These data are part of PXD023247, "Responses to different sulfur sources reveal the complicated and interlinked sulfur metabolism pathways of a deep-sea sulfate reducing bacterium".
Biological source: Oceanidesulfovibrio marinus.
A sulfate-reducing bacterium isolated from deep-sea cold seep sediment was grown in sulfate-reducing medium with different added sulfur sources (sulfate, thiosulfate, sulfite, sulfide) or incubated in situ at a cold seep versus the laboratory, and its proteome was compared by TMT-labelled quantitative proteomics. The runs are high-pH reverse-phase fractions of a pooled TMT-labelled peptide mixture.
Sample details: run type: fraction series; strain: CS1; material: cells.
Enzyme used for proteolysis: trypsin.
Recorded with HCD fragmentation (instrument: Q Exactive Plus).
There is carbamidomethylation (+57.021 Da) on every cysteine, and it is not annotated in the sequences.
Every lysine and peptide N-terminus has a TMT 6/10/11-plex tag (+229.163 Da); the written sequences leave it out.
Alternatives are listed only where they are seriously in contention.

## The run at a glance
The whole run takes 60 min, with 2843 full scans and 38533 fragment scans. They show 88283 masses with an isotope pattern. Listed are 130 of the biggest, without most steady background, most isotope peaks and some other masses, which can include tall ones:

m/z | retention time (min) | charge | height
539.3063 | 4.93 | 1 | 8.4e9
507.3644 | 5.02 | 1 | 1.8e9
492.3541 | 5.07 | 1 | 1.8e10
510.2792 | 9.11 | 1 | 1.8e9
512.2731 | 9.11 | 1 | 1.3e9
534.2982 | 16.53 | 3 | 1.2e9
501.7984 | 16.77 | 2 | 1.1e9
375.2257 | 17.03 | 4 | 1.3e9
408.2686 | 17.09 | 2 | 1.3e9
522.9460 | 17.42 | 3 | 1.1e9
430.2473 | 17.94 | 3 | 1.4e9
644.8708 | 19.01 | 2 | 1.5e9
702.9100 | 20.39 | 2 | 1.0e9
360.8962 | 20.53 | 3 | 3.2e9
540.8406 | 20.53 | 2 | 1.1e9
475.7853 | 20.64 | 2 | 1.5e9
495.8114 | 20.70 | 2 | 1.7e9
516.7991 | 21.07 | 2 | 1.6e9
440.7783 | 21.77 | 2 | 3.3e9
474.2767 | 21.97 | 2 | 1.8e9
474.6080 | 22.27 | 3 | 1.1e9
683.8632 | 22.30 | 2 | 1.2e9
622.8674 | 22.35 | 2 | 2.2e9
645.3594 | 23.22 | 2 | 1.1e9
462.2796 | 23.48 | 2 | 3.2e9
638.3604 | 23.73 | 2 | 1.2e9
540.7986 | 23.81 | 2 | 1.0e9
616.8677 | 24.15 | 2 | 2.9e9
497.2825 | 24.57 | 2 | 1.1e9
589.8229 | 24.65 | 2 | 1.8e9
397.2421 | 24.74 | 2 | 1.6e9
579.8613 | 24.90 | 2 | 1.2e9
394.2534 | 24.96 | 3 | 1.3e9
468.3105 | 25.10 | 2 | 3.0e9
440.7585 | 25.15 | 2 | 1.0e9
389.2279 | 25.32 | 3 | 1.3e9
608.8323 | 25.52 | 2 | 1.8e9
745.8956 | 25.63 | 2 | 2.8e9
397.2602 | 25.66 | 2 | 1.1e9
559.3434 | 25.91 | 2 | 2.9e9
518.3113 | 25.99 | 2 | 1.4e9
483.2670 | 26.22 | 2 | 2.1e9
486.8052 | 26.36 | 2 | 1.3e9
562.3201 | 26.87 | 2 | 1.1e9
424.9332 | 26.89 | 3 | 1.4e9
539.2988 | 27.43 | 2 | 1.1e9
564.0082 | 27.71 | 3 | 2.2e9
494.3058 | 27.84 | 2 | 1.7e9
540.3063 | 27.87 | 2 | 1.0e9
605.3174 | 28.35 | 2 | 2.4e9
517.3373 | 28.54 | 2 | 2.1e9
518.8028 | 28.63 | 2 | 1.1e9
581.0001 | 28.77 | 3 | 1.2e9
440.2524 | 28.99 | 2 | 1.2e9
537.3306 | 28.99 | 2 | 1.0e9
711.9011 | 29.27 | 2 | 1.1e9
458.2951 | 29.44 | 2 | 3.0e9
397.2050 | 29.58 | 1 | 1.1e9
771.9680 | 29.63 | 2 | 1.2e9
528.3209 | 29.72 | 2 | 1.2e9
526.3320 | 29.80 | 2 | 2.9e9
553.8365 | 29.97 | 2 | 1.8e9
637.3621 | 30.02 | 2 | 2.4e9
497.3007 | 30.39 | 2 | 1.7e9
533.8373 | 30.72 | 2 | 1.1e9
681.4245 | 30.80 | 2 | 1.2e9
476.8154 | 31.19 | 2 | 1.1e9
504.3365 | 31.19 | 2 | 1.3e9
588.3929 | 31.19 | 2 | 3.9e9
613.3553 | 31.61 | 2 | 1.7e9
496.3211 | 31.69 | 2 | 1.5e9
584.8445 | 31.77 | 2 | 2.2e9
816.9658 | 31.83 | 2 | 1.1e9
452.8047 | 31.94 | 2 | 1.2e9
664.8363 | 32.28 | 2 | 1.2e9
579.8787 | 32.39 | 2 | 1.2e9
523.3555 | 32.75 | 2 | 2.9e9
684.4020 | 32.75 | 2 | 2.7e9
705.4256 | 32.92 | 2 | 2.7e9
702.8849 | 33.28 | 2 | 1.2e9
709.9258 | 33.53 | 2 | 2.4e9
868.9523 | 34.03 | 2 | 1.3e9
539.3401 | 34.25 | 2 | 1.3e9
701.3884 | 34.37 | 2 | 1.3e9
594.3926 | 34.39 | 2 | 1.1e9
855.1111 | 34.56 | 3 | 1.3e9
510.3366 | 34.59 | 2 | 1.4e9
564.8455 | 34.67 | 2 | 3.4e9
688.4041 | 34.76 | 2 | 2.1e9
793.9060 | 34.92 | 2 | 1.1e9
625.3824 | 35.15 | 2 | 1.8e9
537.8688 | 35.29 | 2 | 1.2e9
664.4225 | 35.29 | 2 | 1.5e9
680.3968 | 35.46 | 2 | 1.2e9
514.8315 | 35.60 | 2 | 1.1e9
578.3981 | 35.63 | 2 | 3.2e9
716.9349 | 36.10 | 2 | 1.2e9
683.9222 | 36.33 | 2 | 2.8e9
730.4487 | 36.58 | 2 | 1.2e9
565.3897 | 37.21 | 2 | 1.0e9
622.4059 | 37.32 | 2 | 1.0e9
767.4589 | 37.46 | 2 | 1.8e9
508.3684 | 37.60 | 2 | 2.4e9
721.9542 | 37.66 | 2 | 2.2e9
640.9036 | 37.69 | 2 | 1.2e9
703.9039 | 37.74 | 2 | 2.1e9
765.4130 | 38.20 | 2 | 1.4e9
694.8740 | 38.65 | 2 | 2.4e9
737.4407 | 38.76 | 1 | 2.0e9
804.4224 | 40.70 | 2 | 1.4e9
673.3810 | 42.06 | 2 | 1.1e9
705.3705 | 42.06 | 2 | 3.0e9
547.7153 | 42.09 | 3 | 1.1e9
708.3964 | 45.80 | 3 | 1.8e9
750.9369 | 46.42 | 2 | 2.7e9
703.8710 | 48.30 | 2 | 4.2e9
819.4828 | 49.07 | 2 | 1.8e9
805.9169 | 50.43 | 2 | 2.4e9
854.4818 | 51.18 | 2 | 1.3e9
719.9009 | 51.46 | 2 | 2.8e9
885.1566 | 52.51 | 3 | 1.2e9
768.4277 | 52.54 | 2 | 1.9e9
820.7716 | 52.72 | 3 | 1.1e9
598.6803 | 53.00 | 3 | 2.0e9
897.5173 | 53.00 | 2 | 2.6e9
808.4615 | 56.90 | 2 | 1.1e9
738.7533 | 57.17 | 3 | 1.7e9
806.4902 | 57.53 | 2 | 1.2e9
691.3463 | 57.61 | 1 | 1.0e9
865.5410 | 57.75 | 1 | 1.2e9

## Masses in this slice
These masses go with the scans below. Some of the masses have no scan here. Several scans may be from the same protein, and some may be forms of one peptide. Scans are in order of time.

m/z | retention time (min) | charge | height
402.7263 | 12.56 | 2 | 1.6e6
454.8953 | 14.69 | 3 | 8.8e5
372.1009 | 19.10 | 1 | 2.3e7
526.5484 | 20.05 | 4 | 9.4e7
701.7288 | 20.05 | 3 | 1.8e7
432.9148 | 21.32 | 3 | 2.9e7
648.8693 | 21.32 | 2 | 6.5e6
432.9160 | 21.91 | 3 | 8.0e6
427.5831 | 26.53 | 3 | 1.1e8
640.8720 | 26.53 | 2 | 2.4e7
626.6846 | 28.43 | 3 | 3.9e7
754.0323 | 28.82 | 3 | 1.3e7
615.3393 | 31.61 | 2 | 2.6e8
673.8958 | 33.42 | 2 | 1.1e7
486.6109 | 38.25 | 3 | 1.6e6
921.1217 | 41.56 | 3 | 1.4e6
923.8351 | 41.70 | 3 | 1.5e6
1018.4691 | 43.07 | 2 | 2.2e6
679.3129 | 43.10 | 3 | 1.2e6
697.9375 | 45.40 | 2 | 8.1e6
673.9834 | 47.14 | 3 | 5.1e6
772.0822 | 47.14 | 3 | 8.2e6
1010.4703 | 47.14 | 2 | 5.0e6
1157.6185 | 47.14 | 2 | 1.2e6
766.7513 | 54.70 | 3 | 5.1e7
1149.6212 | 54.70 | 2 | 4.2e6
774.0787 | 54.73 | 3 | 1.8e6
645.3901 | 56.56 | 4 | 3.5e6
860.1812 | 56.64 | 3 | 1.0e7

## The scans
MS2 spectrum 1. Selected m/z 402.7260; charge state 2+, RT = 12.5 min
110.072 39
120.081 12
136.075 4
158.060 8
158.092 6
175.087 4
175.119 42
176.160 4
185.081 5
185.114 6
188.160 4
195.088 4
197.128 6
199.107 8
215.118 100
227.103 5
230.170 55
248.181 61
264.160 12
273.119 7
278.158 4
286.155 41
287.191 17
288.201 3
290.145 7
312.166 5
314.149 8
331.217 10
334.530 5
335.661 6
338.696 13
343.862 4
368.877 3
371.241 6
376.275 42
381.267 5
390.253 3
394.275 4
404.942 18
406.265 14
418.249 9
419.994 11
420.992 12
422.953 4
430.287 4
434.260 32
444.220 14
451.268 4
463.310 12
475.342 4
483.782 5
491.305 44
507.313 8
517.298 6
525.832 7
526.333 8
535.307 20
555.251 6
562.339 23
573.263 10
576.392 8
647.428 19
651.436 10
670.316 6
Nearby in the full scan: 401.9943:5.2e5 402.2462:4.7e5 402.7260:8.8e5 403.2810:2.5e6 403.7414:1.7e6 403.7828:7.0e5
Candidate peptides: no peptide assigned

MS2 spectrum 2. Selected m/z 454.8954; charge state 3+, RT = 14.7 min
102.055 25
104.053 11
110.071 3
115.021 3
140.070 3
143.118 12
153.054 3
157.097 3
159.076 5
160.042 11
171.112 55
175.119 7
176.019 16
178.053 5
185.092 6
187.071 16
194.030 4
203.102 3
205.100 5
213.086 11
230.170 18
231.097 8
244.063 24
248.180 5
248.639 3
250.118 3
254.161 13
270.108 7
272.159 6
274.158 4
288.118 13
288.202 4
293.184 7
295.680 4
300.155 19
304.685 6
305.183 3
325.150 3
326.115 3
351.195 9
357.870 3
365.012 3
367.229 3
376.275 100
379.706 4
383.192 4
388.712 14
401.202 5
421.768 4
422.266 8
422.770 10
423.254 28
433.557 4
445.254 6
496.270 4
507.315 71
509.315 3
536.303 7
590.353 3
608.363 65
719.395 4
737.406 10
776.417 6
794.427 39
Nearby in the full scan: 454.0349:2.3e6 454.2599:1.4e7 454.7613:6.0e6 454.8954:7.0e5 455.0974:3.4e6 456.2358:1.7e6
Candidate peptides:
1. HELM(+15.99)DM(+15.99)LGR	0.90
Peaks accounted for:
* 175.119 = y1
* 367.229 = b1
* 496.270 = b2
* 248.639 = b2++
* 305.183 = b3++
* 102.055 = immonium E
* 104.053 = immonium M
* 110.071 = immonium H
* 230.170 = whole tag

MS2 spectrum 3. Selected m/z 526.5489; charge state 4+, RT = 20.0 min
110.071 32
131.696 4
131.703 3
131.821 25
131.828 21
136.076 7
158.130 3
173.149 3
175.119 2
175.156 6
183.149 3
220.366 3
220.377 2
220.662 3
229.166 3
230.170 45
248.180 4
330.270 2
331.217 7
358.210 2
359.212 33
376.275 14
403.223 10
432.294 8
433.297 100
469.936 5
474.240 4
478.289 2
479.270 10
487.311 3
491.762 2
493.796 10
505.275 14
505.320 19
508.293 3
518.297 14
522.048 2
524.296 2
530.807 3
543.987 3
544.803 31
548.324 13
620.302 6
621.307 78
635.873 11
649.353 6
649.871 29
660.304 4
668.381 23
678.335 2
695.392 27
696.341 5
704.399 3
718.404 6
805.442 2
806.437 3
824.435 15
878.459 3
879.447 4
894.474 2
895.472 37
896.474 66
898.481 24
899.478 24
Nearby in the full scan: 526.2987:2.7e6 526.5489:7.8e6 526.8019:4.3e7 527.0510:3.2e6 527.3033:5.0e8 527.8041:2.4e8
Candidate peptides:
1. EDGEAKPLHYEK	0.99
Peaks accounted for:
* 376.275 = y1
* 505.320 = y2
* 668.381 = y3
* 805.442 = y4
* 403.223 = y4++
* 508.293 = y6++
* 543.987 = y10+++
* 359.212 = b1
* 474.240 = b2
* 660.304 = b4
* 544.803 = b6++
* 649.871 = b8++
* 718.404 = b9++
* 479.270 = b9+++
* 487.311 = y2-H2O
* 331.217 = a1
* 522.048 = p-H2O++++
* 110.071 = immonium H
* 136.076 = immonium Y
* 230.170 = whole tag

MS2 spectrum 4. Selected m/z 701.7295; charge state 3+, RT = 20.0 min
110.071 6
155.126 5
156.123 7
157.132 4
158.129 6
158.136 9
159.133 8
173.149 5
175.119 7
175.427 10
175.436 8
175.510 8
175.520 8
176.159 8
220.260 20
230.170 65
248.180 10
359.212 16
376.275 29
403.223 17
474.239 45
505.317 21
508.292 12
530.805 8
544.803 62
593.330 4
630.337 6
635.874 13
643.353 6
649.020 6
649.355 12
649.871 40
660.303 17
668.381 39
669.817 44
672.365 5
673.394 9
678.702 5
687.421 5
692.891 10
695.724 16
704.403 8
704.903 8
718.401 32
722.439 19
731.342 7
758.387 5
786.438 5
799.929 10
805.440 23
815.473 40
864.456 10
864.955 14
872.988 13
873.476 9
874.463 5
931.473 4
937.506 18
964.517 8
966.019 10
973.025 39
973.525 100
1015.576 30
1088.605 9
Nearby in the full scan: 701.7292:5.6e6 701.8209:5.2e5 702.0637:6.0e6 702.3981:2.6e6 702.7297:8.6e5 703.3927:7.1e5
Same neutral mass as scan 3, at another charge and at about the same time. Shared peaks include that scan's b8++, b9++, y1, y2, y3, y4, y4++ and y6++.
Candidate peptides:
1. EDGEAKPLHYEK	0.99
Peaks accounted for:
* 376.275 = y1
* 505.317 = y2
* 668.381 = y3
* 805.440 = y4
* 403.223 = y4++
* 1015.576 = y6
* 508.292 = y6++
* 722.439 = y8++
* 815.473 = y10++
* 872.988 = y11++
* 359.212 = b1
* 474.239 = b2
* 660.303 = b4
* 731.342 = b5
* 1088.605 = b6
* 544.803 = b6++
* 593.330 = b7++
* 649.871 = b8++
* 718.401 = b9++
* 799.929 = b10++
* 864.456 = b11++
* 695.724 = p-H2O+++
* 110.071 = immonium H
* 230.170 = whole tag
* 864.955 = b11++ isotope

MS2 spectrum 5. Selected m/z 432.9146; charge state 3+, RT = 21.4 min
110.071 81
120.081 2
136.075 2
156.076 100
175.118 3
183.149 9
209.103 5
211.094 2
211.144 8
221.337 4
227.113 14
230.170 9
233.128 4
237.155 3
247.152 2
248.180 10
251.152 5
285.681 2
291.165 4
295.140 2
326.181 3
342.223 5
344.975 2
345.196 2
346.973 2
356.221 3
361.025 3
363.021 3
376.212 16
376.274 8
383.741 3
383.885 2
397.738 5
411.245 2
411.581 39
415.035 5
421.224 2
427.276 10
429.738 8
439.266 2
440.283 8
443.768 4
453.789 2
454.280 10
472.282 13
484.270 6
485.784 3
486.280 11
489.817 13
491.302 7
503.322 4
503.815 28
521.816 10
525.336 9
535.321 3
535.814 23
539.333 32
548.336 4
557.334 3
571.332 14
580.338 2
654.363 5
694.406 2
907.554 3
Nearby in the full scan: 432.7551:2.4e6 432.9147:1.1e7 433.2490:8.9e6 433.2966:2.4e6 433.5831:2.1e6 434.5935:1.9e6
Candidate peptides:
1. DRPLM(+15.99)IVAH	0.99
Peaks accounted for:
* 156.076 = y1
* 227.113 = y2
* 326.181 = y3
* 439.266 = y4
* 345.196 = b1
* 251.152 = b2++
* 356.221 = b4++
* 429.738 = b5++
* 486.280 = b6++
* 535.814 = b7++
* 571.332 = b8++
* 209.103 = y2-H2O
* 484.270 = b2-NH3
* 580.338 = b3-H2O
* 291.165 = b3-NH3++
* 694.406 = b4-NH3
* 421.224 = b5-NH3++
* 907.554 = b6-CH4SO
* 411.581 = p-CH4SO+++
* 183.149 = int(PL-CO)
* 211.144 = int(PL)
* 110.071 = immonium H
* 230.170 = whole tag

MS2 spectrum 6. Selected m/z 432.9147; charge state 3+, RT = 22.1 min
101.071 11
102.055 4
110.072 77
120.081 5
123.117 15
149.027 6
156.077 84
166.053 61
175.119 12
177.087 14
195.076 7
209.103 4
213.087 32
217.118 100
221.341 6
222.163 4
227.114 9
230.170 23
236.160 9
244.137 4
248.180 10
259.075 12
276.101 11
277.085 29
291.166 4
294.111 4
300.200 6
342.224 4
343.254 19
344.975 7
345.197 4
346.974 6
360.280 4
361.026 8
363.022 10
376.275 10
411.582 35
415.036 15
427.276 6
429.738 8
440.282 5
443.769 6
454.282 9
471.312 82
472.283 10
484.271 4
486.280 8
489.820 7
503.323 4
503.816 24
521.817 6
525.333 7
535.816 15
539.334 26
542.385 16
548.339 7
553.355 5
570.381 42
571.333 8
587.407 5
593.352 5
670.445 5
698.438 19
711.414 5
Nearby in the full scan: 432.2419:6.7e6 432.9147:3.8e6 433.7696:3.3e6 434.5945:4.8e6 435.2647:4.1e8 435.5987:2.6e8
The same precursor as scan 5. Shared peaks include that scan's b1, b5++, b6++, b7++, b8++, y1 and y2.
Candidate peptides:
1. DRPLM(+15.99)IVAH	0.98
Peaks accounted for:
* 156.077 = y1
* 227.114 = y2
* 345.197 = b1
* 429.738 = b5++
* 486.280 = b6++
* 535.816 = b7++
* 571.333 = b8++
* 209.103 = y2-H2O
* 484.271 = b2-NH3
* 291.166 = b3-NH3++
* 411.582 = p-CH4SO+++
* 110.072 = immonium H
* 230.170 = whole tag

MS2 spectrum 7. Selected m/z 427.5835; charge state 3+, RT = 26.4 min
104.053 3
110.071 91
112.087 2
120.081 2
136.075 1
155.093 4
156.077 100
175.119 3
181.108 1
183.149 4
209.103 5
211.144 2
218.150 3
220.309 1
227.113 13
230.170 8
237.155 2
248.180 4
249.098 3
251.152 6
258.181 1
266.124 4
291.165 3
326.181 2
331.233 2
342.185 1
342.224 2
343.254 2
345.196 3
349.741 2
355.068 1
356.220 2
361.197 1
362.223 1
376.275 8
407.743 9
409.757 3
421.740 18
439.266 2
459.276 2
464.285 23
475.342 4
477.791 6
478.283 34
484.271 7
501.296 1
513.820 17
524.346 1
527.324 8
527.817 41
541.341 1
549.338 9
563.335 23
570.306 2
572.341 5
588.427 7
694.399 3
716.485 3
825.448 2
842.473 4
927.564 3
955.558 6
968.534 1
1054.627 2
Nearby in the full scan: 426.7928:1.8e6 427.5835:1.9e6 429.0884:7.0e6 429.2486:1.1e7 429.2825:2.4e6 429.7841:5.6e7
Relative to scan 5, the neutral mass is about 15.99 Da lighter. The peaks in common include that scan's b1, b2++, b4++, y1, y2, y3 and y4. Shifted by that mass, divided by the ion's charge: scan 5's b5++ to 421.740, b6++ to 478.283, b7++ to 527.817, b8++ to 563.335.
Candidate peptides:
1. DRPLMIVAH	0.99
Peaks accounted for:
* 156.077 = y1
* 227.113 = y2
* 326.181 = y3
* 439.266 = y4
* 570.306 = y5
* 345.196 = b1
* 501.296 = b2
* 251.152 = b2++
* 356.220 = b4++
* 842.473 = b5
* 421.740 = b5++
* 955.558 = b6
* 478.283 = b6++
* 1054.627 = b7
* 527.817 = b7++
* 563.335 = b8++
* 209.103 = y2-H2O
* 484.271 = b2-NH3
* 291.165 = b3-NH3++
* 825.448 = b5-NH3
* 927.564 = a6
* 183.149 = int(PL-CO)
* 211.144 = int(PL)
* 342.185 = int(PLM)
* 104.053 = immonium M
* 110.071 = immonium H
* 112.087 = immonium R-NH3
* 230.170 = whole tag

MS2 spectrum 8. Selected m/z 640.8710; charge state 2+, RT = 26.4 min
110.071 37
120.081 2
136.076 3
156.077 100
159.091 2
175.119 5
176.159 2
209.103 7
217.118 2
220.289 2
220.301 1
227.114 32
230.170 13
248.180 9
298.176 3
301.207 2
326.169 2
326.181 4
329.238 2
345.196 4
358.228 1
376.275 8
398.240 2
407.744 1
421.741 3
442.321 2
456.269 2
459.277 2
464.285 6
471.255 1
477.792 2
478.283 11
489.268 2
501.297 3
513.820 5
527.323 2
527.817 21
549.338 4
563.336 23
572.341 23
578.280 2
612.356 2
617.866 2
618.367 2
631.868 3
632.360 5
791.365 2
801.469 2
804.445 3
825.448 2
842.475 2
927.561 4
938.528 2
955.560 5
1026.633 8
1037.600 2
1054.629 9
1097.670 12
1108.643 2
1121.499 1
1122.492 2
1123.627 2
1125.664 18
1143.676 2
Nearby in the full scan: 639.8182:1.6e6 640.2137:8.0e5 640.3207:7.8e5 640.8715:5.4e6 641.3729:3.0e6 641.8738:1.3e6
The same neutral mass as scan 7, at another charge and at about the same time. Recurring here: that scan's b6, b6++, b7, b7++, b8++, y1, y2 and y3.
Candidate peptides:
1. DRPLMIVAH	0.99
Peaks accounted for:
* 156.077 = y1
* 227.114 = y2
* 326.181 = y3
* 345.196 = b1
* 501.297 = b2
* 842.475 = b5
* 421.741 = b5++
* 955.560 = b6
* 478.283 = b6++
* 1054.629 = b7
* 527.817 = b7++
* 1125.664 = b8
* 563.336 = b8++
* 209.103 = y2-H2O
* 825.448 = b5-NH3
* 938.528 = b6-NH3
* 1037.600 = b7-NH3
* 1108.643 = b8-NH3
* 927.561 = a6
* 1026.633 = a7
* 1097.670 = a8
* 631.868 = p-H2O++
* 632.360 = p-NH3++
* 110.071 = immonium H
* 230.170 = whole tag

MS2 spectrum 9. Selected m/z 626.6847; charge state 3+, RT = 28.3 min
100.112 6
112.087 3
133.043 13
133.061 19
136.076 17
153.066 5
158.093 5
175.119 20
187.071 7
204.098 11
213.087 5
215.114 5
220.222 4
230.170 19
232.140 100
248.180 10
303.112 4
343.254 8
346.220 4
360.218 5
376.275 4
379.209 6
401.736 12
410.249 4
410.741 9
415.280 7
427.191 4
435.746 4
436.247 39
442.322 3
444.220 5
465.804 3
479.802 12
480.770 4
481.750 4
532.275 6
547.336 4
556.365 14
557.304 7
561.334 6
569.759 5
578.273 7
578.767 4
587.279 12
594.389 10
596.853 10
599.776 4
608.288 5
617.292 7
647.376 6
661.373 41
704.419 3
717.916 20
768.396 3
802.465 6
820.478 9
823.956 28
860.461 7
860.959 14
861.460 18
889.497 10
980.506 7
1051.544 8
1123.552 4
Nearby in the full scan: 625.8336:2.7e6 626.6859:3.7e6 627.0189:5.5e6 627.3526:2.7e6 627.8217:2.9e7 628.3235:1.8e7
Candidate peptides:
1. IKEEYAELPDGR	0.99
Peaks accounted for:
* 175.119 = y1
* 232.140 = y2
* 444.220 = y4
* 557.304 = y5
* 768.396 = y11++
* 343.254 = b1
* 415.280 = b3++
* 479.802 = b4++
* 561.334 = b5++
* 596.853 = b6++
* 661.373 = b7++
* 717.916 = b8++
* 823.956 = b10++
* 158.093 = y1-NH3
* 215.114 = y2-NH3
* 427.191 = y4-NH3
* 213.087 = int(PD)
* 112.087 = immonium R-NH3
* 136.076 = immonium Y
* 230.170 = whole tag

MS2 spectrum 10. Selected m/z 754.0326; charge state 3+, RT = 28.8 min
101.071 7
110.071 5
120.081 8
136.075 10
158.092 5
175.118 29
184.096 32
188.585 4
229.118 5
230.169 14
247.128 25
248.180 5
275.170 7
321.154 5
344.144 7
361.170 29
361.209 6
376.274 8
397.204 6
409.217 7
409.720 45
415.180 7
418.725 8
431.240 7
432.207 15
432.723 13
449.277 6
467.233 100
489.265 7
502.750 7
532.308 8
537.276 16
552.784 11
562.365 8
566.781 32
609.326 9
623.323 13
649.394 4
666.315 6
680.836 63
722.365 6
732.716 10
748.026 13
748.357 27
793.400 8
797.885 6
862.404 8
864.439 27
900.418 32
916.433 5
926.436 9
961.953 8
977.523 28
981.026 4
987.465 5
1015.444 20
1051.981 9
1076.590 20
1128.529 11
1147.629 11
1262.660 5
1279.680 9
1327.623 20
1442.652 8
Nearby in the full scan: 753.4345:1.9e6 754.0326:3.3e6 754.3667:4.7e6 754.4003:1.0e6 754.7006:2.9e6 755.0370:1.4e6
Candidate peptides:
1. YRPGDDAQLDFSEQAYR	0.99
Peaks accounted for:
* 175.118 = y1
* 409.217 = y3
* 537.276 = y4
* 666.315 = y5
* 900.418 = y7
* 1015.444 = y8
* 1128.529 = y9
* 1327.623 = y11
* 1442.652 = y12
* 275.170 = b2++
* 409.720 = b5++
* 467.233 = b6++
* 502.750 = b7++
* 566.781 = b8++
* 623.323 = b9++
* 680.836 = b10++
* 797.885 = b12++
* 862.404 = b13++
* 926.436 = b14++
* 961.953 = b15++
* 158.092 = y1-NH3
* 321.154 = y2-NH3
* 532.308 = b2-NH3
* 916.433 = b6-NH3
* 987.465 = b7-NH3
* 748.026 = p-H2O+++
* 748.357 = p-NH3+++
* 229.118 = int(LD)
* 101.071 = immonium Q
* 120.081 = immonium F
* 136.075 = immonium Y
* 230.169 = whole tag

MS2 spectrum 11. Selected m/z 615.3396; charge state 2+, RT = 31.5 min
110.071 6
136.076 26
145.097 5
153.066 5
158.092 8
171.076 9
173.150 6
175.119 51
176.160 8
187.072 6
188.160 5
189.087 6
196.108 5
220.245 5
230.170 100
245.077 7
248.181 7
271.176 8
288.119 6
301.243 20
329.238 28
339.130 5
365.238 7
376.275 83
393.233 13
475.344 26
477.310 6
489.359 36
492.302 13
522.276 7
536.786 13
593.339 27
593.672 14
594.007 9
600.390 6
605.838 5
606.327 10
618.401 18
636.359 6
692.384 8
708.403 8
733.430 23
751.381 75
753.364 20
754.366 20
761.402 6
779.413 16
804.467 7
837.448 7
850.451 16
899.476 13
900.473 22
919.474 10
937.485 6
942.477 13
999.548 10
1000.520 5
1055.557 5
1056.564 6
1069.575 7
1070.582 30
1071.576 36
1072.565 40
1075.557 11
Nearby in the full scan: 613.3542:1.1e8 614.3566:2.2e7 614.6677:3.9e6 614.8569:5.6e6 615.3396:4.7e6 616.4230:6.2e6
Candidate peptides:
1. YEGISYLR	0.99
Peaks accounted for:
* 175.119 = y1
* 708.403 = y6
* 837.448 = y7
* 393.233 = b1
* 522.276 = b2
* 692.384 = b4
* 779.413 = b5
* 942.477 = b6
* 1055.557 = b7
* 158.092 = y1-NH3
* 271.176 = y2-NH3
* 761.402 = b5-H2O
* 365.238 = a1
* 136.076 = immonium Y
* 230.170 = whole tag
* 1056.564 = b7 isotope

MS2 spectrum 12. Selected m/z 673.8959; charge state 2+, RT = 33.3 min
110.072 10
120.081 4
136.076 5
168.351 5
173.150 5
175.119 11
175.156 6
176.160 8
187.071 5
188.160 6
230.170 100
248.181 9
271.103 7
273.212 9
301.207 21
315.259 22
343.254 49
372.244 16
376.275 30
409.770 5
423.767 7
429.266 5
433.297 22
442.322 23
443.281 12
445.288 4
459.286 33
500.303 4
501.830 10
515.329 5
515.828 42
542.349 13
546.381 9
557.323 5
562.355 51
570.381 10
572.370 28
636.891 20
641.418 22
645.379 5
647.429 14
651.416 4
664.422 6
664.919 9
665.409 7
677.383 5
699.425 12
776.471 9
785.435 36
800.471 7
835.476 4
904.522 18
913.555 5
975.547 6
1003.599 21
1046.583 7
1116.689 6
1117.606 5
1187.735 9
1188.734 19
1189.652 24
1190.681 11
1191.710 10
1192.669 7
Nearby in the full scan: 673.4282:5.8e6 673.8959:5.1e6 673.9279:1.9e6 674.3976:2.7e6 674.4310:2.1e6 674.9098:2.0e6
Candidate peptides:
1. AAAGGLDWK	0.99
Peaks accounted for:
* 376.275 = y1
* 562.355 = y2
* 677.383 = y3
* 975.547 = y7
* 1046.583 = y8
* 301.207 = b1
* 372.244 = b2
* 443.281 = b3
* 500.303 = b4
* 557.323 = b5
* 785.435 = b7
* 273.212 = a1
* 230.170 = whole tag

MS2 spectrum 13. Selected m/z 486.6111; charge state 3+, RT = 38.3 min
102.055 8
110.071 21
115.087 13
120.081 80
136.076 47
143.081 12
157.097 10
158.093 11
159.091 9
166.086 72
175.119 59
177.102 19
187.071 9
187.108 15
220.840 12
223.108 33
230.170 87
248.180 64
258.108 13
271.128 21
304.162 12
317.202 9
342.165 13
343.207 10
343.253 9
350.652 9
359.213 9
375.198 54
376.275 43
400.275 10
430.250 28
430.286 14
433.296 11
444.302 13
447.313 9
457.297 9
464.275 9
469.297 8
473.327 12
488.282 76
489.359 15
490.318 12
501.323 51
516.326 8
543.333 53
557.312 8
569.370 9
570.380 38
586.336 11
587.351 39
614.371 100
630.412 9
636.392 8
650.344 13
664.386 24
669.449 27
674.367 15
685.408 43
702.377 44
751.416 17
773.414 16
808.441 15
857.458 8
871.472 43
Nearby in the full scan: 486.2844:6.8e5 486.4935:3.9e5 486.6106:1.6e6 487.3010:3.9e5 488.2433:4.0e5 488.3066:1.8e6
Candidate peptides:
1. EALAAADVLAER	0.99
Peaks accounted for:
* 175.119 = y1
* 304.162 = y2
* 375.198 = y3
* 488.282 = y4
* 587.351 = y5
* 702.377 = y6
* 773.414 = y7
* 359.213 = b1
* 430.250 = b2
* 543.333 = b3
* 614.371 = b4
* 685.408 = b5
* 871.472 = b7
* 158.093 = y1-NH3
* 258.108 = int(AAD)
* 102.055 = immonium E
* 230.170 = whole tag

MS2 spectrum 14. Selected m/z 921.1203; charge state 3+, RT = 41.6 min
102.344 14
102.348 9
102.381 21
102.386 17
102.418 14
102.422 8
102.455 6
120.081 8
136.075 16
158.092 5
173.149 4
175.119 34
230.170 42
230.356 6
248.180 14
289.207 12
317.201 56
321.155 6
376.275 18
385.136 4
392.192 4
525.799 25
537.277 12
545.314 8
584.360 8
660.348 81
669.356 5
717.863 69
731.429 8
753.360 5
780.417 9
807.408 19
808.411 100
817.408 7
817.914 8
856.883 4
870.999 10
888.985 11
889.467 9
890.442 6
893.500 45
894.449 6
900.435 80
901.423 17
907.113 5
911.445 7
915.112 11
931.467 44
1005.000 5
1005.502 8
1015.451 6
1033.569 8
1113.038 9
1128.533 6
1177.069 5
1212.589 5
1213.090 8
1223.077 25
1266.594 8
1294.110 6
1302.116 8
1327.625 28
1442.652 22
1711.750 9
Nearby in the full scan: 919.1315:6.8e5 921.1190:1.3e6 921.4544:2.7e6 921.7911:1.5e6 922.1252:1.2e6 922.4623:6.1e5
Relative to scan 10, this peptide measures about 501.26 Da heavier. The peaks in common include scan 10's y1, y4, y8, y9, y11 and y12. Moved by the same mass, divided by the ion's charge: that scan's b2++ to 525.799 (b7++ here), b5++ to 660.348 (b10++ here), b6++ to 717.863 (b11++ here), b8++ to 817.408 (b13++ here), b10++ to 931.467 (b15++ here).
Candidate peptides:
1. SPGLFYRPGDDAQLDFSEQAYR	0.99
Peaks accounted for:
* 175.119 = y1
* 537.277 = y4
* 753.360 = y6
* 1015.451 = y8
* 1128.533 = y9
* 1327.625 = y11
* 1442.652 = y12
* 1711.750 = y15
* 1223.077 = y21++
* 317.201 = b1
* 584.360 = b4
* 731.429 = b5
* 525.799 = b7++
* 660.348 = b10++
* 717.863 = b11++
* 817.408 = b13++
* 931.467 = b15++
* 1005.000 = b16++
* 1113.038 = b18++
* 1177.069 = b19++
* 1212.589 = b20++
* 1294.110 = b21++
* 158.092 = y1-NH3
* 321.155 = y2-NH3
* 392.192 = y3-NH3
* 1033.569 = b7-NH3
* 808.411 = b13-H2O++
* 289.207 = a1
* 915.112 = p-H2O+++
* 385.136 = int(PGDD)
* 120.081 = immonium F
* 136.075 = immonium Y
* 230.170 = whole tag
* 817.914 = b13++ isotope
* 1005.502 = b16++ isotope
* 1213.090 = b20++ isotope

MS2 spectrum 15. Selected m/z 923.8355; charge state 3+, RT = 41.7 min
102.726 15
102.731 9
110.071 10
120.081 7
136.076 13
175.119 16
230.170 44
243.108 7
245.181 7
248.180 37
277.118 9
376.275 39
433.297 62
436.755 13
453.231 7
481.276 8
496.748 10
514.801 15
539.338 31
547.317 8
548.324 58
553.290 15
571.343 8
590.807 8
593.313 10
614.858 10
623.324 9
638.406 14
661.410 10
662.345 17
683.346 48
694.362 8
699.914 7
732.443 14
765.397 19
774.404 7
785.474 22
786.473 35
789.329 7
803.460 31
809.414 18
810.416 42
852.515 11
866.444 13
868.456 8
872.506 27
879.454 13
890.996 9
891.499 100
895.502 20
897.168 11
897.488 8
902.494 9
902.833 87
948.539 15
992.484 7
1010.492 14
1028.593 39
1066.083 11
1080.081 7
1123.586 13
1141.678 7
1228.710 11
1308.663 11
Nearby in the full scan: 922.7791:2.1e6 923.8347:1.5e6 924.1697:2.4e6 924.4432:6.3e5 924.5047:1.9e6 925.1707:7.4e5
Candidate peptides:
1. YTEAATGSLGQGLSIGVGM(+15.99)AINGK	0.90
Peaks accounted for:
* 376.275 = y1
* 433.297 = y2
* 623.324 = b3
* 694.362 = b4
* 765.397 = b5
* 866.444 = b6
* 1010.492 = b8
* 1123.586 = b9
* 1308.663 = b11
* 992.484 = b8-H2O
* 902.494 = p-CH4SO+++
* 136.076 = immonium Y
* 230.170 = whole tag

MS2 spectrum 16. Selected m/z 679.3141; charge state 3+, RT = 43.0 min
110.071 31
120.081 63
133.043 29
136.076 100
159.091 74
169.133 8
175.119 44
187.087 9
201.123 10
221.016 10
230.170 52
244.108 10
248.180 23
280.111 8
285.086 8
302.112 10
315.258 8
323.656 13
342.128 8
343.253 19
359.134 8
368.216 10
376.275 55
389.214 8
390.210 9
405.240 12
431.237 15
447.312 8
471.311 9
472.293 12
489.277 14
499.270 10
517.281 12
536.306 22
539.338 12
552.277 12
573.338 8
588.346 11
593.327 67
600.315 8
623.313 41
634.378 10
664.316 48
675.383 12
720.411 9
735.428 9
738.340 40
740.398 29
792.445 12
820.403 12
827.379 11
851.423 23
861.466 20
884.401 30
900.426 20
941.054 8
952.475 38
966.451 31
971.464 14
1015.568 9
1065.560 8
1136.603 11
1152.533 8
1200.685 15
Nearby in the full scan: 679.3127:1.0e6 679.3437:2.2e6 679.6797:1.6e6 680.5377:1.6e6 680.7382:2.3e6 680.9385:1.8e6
Candidate peptides:
1. GETM(+15.99)YGWDIDAYVDR	0.99
Peaks accounted for:
* 175.119 = y1
* 389.214 = y3
* 552.277 = y4
* 623.313 = y5
* 738.340 = y6
* 851.423 = y7
* 966.451 = y8
* 1152.533 = y9
* 517.281 = b3
* 664.316 = b4
* 827.379 = b5
* 884.401 = b6
* 499.270 = b3-H2O
* 600.315 = b4-CH4SO
* 820.403 = b6-CH4SO
* 359.134 = int(GWD)
* 136.076 = immonium Y
* 159.091 = immonium W
* 230.170 = whole tag
Probably co-isolated: LQYTGCIACFGCK (3+, m/z 679.34): y1 376.275, b2 471.311, y2 536.306, y3 593.327, b3 634.378, y4 740.398, b5 792.445, y5 900.426, b6 952.475, y6 971.464, b7 1065.560, b8 1136.603

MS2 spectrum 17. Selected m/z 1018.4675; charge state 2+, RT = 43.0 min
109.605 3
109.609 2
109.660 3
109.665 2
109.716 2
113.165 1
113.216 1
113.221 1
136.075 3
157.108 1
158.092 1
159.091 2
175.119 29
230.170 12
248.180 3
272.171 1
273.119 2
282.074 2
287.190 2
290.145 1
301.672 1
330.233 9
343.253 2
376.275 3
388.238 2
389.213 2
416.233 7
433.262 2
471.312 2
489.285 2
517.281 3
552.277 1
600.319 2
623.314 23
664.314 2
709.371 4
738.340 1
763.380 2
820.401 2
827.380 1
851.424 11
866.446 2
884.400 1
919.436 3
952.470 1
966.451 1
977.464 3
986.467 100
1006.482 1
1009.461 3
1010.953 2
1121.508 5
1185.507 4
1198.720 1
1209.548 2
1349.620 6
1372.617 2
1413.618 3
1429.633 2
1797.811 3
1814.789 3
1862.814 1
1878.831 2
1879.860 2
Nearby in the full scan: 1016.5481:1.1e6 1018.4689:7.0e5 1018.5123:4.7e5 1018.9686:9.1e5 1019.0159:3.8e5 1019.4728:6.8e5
The same neutral mass as scan 16, in a different charge state and at about the same time. The peaks in common include scan 16's b6, y1, y3, y4, y5, y6, y7 and y8.
Candidate peptides:
1. GETM(+15.99)YGWDIDAYVDR	0.99
Peaks accounted for:
* 175.119 = y1
* 290.145 = y2
* 389.213 = y3
* 552.277 = y4
* 623.314 = y5
* 738.340 = y6
* 851.424 = y7
* 966.451 = y8
* 1209.548 = y10
* 1372.617 = y11
* 287.190 = b1
* 416.233 = b2
* 517.281 = b3
* 664.314 = b4
* 827.380 = b5
* 884.400 = b6
* 1185.507 = b8
* 1413.618 = b10
* 157.108 = y1-H2O
* 158.092 = y1-NH3
* 273.119 = y2-NH3
* 600.319 = b4-CH4SO
* 763.380 = b5-CH4SO
* 820.401 = b6-CH4SO
* 1006.482 = b7-CH4SO
* 1121.508 = b8-CH4SO
* 1349.620 = b10-CH4SO
* 1797.811 = b14-CH4SO
* 388.238 = a2
* 489.285 = a3
* 986.467 = p-CH4SO++
* 1009.461 = p-H2O++
* 136.075 = immonium Y
* 159.091 = immonium W
* 230.170 = whole tag

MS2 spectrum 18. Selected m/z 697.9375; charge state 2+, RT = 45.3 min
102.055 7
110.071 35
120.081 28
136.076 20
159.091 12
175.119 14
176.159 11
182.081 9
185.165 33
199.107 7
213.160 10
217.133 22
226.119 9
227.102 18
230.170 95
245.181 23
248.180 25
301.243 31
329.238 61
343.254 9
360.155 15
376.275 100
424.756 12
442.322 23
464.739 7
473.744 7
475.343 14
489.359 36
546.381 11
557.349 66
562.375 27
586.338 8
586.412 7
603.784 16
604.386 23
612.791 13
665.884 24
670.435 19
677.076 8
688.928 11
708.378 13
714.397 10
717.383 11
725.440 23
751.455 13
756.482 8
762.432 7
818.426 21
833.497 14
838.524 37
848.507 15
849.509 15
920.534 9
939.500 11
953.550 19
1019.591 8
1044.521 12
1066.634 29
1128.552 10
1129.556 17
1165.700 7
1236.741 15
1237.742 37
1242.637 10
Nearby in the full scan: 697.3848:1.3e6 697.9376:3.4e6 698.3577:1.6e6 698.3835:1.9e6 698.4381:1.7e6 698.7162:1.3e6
Candidate peptides:
1. VIDLYSVK	0.99
Peaks accounted for:
* 376.275 = y1
* 475.343 = y2
* 562.375 = y3
* 725.440 = y4
* 838.524 = y5
* 953.550 = y6
* 1066.634 = y7
* 329.238 = b1
* 442.322 = b2
* 557.349 = b3
* 670.435 = b4
* 833.497 = b5
* 920.534 = b6
* 1019.591 = b7
* 301.243 = a1
* 688.928 = p-H2O++
* 136.076 = immonium Y
* 230.170 = whole tag

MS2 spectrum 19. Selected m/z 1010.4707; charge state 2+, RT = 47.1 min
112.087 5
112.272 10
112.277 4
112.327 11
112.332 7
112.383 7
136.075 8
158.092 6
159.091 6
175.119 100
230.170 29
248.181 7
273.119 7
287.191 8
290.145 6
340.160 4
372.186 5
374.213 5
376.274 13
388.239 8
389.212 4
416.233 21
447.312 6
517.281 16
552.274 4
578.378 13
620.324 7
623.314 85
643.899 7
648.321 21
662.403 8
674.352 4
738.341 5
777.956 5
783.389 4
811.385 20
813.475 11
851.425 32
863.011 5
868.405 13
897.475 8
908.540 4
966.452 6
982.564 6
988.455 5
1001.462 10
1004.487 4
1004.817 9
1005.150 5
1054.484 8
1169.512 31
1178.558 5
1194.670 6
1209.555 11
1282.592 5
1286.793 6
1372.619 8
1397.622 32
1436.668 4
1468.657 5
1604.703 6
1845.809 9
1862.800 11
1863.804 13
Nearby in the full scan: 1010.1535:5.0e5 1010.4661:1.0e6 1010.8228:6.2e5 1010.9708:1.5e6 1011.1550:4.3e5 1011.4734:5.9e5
Against scan 17, the neutral mass is about 15.99 Da lighter. Shared peaks include scan 17's y3, y4, y5, y6, y7, y8, y10 and y11. Moved by the same mass: that scan's b4 to 648.321, b5 to 811.385, b6 to 868.405, b8 to 1169.512, b10 to 1397.622.
Candidate peptides:
1. GETMYGWDIDAYVDR	0.99
Peaks accounted for:
* 175.119 = y1
* 290.145 = y2
* 389.212 = y3
* 552.274 = y4
* 623.314 = y5
* 738.341 = y6
* 851.425 = y7
* 966.452 = y8
* 1209.555 = y10
* 1372.619 = y11
* 1604.703 = y13
* 287.191 = b1
* 416.233 = b2
* 517.281 = b3
* 648.321 = b4
* 811.385 = b5
* 868.405 = b6
* 1054.484 = b7
* 1169.512 = b8
* 1282.592 = b9
* 1397.622 = b10
* 1468.657 = b11
* 1845.809 = b14
* 158.092 = y1-NH3
* 273.119 = y2-NH3
* 372.186 = y3-NH3
* 388.239 = a2
* 620.324 = a4
* 783.389 = a5
* 1001.462 = p-H2O++
* 112.087 = immonium R-NH3
* 136.075 = immonium Y
* 159.091 = immonium W
* 230.170 = whole tag

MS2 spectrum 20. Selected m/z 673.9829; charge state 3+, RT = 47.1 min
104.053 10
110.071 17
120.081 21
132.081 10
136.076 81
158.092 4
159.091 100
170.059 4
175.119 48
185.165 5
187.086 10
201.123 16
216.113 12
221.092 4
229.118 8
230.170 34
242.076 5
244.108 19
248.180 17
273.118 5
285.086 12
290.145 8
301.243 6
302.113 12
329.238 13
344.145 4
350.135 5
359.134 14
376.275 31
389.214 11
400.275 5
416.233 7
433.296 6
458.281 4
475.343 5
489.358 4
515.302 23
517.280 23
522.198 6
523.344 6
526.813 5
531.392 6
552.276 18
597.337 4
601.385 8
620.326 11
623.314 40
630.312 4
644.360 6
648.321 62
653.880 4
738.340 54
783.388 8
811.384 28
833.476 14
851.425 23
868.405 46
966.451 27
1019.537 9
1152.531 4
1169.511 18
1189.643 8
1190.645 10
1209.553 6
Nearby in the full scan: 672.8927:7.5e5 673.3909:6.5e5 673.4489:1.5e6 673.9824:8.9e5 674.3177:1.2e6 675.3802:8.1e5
The same neutral mass as scan 19, at another charge and at about the same time. Shared peaks include scan 19's y2, y3, y4, y5, y6, y7, y8 and y10.
Candidate peptides:
1. GETMYGWDIDAYVDR	0.99
Peaks accounted for:
* 175.119 = y1
* 290.145 = y2
* 389.214 = y3
* 552.276 = y4
* 623.314 = y5
* 738.340 = y6
* 851.425 = y7
* 966.451 = y8
* 1152.531 = y9
* 1209.553 = y10
* 416.233 = b2
* 517.280 = b3
* 648.321 = b4
* 811.384 = b5
* 868.405 = b6
* 1169.511 = b8
* 158.092 = y1-NH3
* 273.118 = y2-NH3
* 630.312 = b4-H2O
* 620.326 = a4
* 783.388 = a5
* 201.123 = int(DI-CO)
* 216.113 = int(GW-CO)
* 221.092 = int(YG)
* 229.118 = int(DI)
* 244.108 = int(GW)
* 302.113 = int(WD)
* 344.145 = int(DID)
* 350.135 = int(DAY)
* 359.134 = int(GWD)
* 522.198 = int(YGWD)
* 104.053 = immonium M
* 136.076 = immonium Y
* 159.091 = immonium W
* 230.170 = whole tag

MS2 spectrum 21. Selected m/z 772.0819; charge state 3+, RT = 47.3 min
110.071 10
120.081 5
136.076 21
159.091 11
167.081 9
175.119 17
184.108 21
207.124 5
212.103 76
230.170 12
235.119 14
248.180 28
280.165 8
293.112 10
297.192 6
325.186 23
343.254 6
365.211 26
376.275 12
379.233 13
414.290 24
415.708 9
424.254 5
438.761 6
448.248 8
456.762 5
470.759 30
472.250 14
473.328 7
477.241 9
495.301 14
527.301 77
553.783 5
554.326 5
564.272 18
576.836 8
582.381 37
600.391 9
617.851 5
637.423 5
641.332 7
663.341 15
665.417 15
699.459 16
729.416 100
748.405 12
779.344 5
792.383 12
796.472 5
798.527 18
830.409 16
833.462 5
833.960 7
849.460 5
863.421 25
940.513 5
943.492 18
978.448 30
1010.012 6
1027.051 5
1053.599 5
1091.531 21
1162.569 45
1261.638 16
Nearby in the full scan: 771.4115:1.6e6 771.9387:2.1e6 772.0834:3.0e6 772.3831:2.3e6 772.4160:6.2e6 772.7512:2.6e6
Candidate peptides:
1. LAPAM(+15.99)PNLVALDAEVSNSTR	0.99
Peaks accounted for:
* 175.119 = y1
* 477.241 = y4
* 564.272 = y5
* 663.341 = y6
* 792.383 = y7
* 863.421 = y8
* 978.448 = y9
* 1091.531 = y10
* 1162.569 = y11
* 1261.638 = y12
* 343.254 = b1
* 414.290 = b2
* 582.381 = b4
* 729.416 = b5
* 940.513 = b7
* 1053.599 = b8
* 665.417 = b5-CH4SO
* 325.186 = int(PNL)
* 424.254 = int(PNLV)
* 230.170 = whole tag

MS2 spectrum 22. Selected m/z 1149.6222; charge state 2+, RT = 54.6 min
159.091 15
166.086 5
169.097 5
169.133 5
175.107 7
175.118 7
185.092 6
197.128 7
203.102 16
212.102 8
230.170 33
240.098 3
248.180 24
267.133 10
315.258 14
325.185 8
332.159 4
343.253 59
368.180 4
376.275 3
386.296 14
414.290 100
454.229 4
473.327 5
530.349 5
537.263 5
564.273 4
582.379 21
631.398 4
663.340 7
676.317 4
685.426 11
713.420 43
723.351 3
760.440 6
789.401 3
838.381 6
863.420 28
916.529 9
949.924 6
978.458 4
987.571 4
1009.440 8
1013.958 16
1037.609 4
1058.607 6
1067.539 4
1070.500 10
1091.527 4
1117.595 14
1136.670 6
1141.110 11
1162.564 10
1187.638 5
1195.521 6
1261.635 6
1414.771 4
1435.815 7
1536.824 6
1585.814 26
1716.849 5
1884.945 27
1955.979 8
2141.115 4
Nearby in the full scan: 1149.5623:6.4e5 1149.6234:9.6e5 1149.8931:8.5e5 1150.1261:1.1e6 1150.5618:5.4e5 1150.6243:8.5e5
Relative to scan 21, the neutral mass is about 15.99 Da lighter. Shared peaks include that scan's b4, y1, y5, y6, y8, y10, y11 and y12. Shifted by that mass: scan 21's b5 to 713.420.
Candidate peptides:
1. LAPAMPNLVALDAEVSNSTR	0.99
Peaks accounted for:
* 175.118 = y1
* 564.273 = y5
* 663.340 = y6
* 863.420 = y8
* 1091.527 = y10
* 1162.564 = y11
* 1261.635 = y12
* 1585.814 = y15
* 1716.849 = y16
* 1884.945 = y18
* 1955.979 = y19
* 343.253 = b1
* 414.290 = b2
* 582.379 = b4
* 713.420 = b5
* 1136.670 = b9
* 1435.815 = b12
* 537.263 = y10-H2O++
* 315.258 = a1
* 386.296 = a2
* 685.426 = a5
* 1141.110 = p-NH3++
* 169.097 = int(AP)
* 212.102 = int(PN)
* 325.185 = int(PNL)
* 230.170 = whole tag

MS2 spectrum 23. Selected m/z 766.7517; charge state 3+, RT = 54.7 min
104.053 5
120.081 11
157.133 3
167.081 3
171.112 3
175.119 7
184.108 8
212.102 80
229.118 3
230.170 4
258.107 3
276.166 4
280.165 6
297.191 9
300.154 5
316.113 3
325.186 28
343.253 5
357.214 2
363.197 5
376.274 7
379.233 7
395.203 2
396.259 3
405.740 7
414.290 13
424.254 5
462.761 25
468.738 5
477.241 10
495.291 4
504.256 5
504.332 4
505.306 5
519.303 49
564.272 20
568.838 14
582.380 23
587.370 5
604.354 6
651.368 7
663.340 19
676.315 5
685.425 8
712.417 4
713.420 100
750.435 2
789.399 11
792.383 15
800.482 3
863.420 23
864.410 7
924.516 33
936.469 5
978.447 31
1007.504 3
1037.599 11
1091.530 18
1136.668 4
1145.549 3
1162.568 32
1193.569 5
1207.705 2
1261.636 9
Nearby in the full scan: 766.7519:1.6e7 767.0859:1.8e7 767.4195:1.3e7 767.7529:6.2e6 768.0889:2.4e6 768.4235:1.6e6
The same neutral mass as scan 22, at another charge and at about the same time. Shared peaks include that scan's b9, y1, y5, y6, y8, y10, y11 and y12.
Candidate peptides:
1. LAPAMPNLVALDAEVSNSTR	0.99
Peaks accounted for:
* 175.119 = y1
* 276.166 = y2
* 363.197 = y3
* 477.241 = y4
* 564.272 = y5
* 663.340 = y6
* 792.383 = y7
* 863.420 = y8
* 978.447 = y9
* 1091.530 = y10
* 1162.568 = y11
* 1261.636 = y12
* 343.253 = b1
* 414.290 = b2
* 582.380 = b4
* 713.420 = b5
* 924.516 = b7
* 1037.599 = b8
* 1136.668 = b9
* 1207.705 = b10
* 1145.549 = y11-NH3
* 685.425 = a5
* 171.112 = int(VA)
* 184.108 = int(PN-CO)
* 212.102 = int(PN)
* 229.118 = int(LD)
* 300.154 = int(ALD)
* 316.113 = int(DAE)
* 325.186 = int(PNL)
* 424.254 = int(PNLV)
* 495.291 = int(PNLVA)
* 104.053 = immonium M
* 230.170 = whole tag
Probably co-isolated: DMAELFAADLQNVM(+15.99)QK (3+, m/z 766.74): y1 376.274, y2 504.332, y3 651.368, b4 676.315, y4 750.435, b5 789.399, b6 936.469, b7 1007.504, b9 1193.569

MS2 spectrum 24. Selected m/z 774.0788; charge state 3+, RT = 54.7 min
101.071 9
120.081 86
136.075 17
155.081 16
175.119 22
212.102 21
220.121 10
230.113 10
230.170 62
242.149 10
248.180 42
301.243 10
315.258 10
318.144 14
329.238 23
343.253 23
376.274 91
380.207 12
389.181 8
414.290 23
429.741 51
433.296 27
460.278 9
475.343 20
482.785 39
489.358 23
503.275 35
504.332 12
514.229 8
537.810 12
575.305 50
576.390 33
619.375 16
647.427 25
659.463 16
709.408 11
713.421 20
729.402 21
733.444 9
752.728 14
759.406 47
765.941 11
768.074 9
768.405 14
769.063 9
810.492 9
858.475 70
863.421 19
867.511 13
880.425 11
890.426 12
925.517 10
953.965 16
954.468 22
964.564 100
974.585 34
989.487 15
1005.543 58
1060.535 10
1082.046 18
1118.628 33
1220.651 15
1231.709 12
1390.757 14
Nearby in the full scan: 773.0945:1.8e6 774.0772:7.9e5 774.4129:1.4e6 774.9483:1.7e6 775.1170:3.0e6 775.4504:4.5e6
Candidate peptides:
1. LAPAMPNLVALDAEVSNSTR with a sodium ion in place of a proton (+21.982 Da); the site is not settled	0.30
Peaks accounted for:
* 175.119 = y1
* 863.421 = y8
* 953.965 = y18++
* 989.487 = y19++
* 343.253 = b1
* 414.290 = b2
* 713.421 = b5
* 315.258 = a1
* 768.074 = p-H2O+++
* 768.405 = p-NH3+++
* 230.170 = whole tag
* 954.468 = y18++ isotope

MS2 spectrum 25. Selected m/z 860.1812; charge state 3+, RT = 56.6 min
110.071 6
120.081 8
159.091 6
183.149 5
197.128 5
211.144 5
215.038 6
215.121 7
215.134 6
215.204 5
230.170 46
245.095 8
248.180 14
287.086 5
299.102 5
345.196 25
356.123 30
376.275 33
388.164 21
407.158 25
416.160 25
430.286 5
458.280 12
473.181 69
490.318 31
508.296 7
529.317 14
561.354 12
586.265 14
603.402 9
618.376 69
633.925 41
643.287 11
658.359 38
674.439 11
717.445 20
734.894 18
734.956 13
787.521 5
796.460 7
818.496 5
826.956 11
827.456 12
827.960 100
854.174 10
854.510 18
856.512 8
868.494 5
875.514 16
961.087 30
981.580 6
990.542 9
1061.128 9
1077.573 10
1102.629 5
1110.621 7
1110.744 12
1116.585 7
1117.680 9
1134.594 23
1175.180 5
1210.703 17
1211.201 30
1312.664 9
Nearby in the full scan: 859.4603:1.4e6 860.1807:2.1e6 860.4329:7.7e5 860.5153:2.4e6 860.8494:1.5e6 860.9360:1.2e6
Candidate peptides:
1. DLAEPLLESDRPLLLALNK	0.99
Peaks accounted for:
* 376.275 = y1
* 490.318 = y2
* 603.402 = y3
* 674.439 = y4
* 787.521 = y5
* 1110.744 = y8
* 633.925 = y9++
* 734.956 = y11++
* 961.087 = y15++
* 1061.128 = y17++
* 345.196 = b1
* 458.280 = b2
* 529.317 = b3
* 658.359 = b4
* 868.494 = b6
* 981.580 = b7
* 1110.621 = b8
* 734.894 = b11++
* 430.286 = a2
* 854.174 = p-H2O+++
* 854.510 = p-NH3+++
* 230.170 = whole tag

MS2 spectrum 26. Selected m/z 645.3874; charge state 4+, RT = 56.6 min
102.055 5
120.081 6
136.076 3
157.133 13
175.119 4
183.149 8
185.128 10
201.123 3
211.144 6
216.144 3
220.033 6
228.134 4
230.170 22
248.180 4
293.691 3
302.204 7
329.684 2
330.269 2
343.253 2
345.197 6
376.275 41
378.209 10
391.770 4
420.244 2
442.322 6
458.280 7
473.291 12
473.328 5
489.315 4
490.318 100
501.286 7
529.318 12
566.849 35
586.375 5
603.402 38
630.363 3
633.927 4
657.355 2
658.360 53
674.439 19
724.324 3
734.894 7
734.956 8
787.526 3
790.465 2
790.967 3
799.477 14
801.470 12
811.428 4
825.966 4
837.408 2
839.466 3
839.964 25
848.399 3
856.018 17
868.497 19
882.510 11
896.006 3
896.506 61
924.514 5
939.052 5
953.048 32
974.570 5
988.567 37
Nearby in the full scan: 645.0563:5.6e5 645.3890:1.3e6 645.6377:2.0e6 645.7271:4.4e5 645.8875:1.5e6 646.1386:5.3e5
The same neutral mass as scan 25, in a different charge state and at about the same time. The peaks in common include that scan's b11++, y1, y2, y3, y4, y5, y9++ and y11++.
Candidate peptides:
1. DLAEPLLESDRPLLLALNK	0.99
Peaks accounted for:
* 376.275 = y1
* 490.318 = y2
* 603.402 = y3
* 302.204 = y3++
* 674.439 = y4
* 787.526 = y5
* 633.927 = y9++
* 734.956 = y11++
* 799.477 = y12++
* 856.018 = y13++
* 345.197 = b1
* 458.280 = b2
* 529.318 = b3
* 658.360 = b4
* 868.497 = b6
* 734.894 = b11++
* 839.964 = b13++
* 896.506 = b14++
* 953.048 = b15++
* 988.567 = b16++
* 473.291 = y2-NH3
* 586.375 = y3-NH3
* 293.691 = y3-NH3++
* 790.465 = y12-H2O++
* 790.967 = y12-NH3++
* 630.363 = a4
* 157.133 = int(LA-CO)
* 183.149 = int(PL-CO)
* 185.128 = int(LA)
* 211.144 = int(PL)
* 228.134 = int(LN)
* 102.055 = immonium E
* 230.170 = whole tag

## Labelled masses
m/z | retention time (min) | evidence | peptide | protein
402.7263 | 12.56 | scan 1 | unknown | -
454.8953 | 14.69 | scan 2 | HELM(+15.99)DM(+15.99)LGR | era
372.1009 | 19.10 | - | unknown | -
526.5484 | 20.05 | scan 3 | EDGEAKPLHYEK | Transketolase (A0ABX6NNI3)
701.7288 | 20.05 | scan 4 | EDGEAKPLHYEK | Transketolase (A0ABX6NNI3)
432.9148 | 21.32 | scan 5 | DRPLM(+15.99)IVAH | Transketolase (A0ABX6NNI3)
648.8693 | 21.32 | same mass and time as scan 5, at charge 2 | DRPLM(+15.99)IVAH | Transketolase (A0ABX6NNI3)
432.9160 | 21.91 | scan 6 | DRPLM(+15.99)IVAH | Transketolase (A0ABX6NNI3)
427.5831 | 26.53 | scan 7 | DRPLMIVAH | Transketolase (A0ABX6NNI3)
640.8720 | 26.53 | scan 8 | DRPLMIVAH | Transketolase (A0ABX6NNI3)
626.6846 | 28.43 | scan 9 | IKEEYAELPDGR | HprK-related kinase B (A0ABX6NER6)
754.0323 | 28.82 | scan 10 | YRPGDDAQLDFSEQAYR | HprK-related kinase B (A0ABX6NER6)
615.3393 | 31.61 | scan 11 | YEGISYLR | Transketolase (A0ABX6NNI3)
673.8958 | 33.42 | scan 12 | AAAGGLDWK | Transketolase (A0ABX6NNI3)
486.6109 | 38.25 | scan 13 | EALAAADVLAER | Transketolase (A0ABX6NNI3)
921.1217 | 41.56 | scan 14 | SPGLFYRPGDDAQLDFSEQAYR | HprK-related kinase B (A0ABX6NER6)
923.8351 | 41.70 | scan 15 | YTEAATGSLGQGLSIGVGM(+15.99)AINGK | Transketolase (A0ABX6NNI3)
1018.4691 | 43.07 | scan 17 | GETM(+15.99)YGWDIDAYVDR | Transketolase (A0ABX6NNI3)
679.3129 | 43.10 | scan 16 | GETM(+15.99)YGWDIDAYVDR | Transketolase (A0ABX6NNI3)
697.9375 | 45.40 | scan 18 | VIDLYSVK | Transketolase (A0ABX6NNI3)
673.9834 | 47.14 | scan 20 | GETMYGWDIDAYVDR | Transketolase (A0ABX6NNI3)
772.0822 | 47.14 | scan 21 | LAPAM(+15.99)PNLVALDAEVSNSTR | Transketolase (A0ABX6NNI3)
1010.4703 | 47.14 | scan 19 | GETMYGWDIDAYVDR | Transketolase (A0ABX6NNI3)
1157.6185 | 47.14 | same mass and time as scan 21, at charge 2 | LAPAM(+15.99)PNLVALDAEVSNSTR | Transketolase (A0ABX6NNI3)
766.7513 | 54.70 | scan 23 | LAPAMPNLVALDAEVSNSTR | Transketolase (A0ABX6NNI3)
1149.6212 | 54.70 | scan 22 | LAPAMPNLVALDAEVSNSTR | Transketolase (A0ABX6NNI3)
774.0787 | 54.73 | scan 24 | LAPAMPNLVALDAEVSNSTR and a sodium ion in place of a proton (+21.982 Da), position not fixed by the fragments (only a guess) | Transketolase (A0ABX6NNI3), if the peptide is right
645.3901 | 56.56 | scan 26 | DLAEPLLESDRPLLLALNK | era
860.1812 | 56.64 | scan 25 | DLAEPLLESDRPLLLALNK | era

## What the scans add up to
- Scans 2, 25 and 26: 2 peptides of GTPase Era (era, A0A6P1ZP37). These scans cover residues 118-136 and 275-283 of its 310 residues.
- Scans 3, 4, 5, 6, 7, 8, 11, 12, 13, 15, 16, 17, 18, 19, 20, 21, 22 and 23: 9 peptides of Transketolase (E8L03_20690, A0ABX6NNI3). These scans cover residues 86-94, 116-139, 190-204, 236-244, 300-311, 328-347, 463-470, 513-524 and 530-537 of its 618 residues. Scan 24 may belong here too.
- Scans 9, 10 and 14: 3 peptides of HprK-related kinase B (E8L03_06210, A0ABX6NER6). These scans cover residues 94-105 and 315-336 of its 366 residues.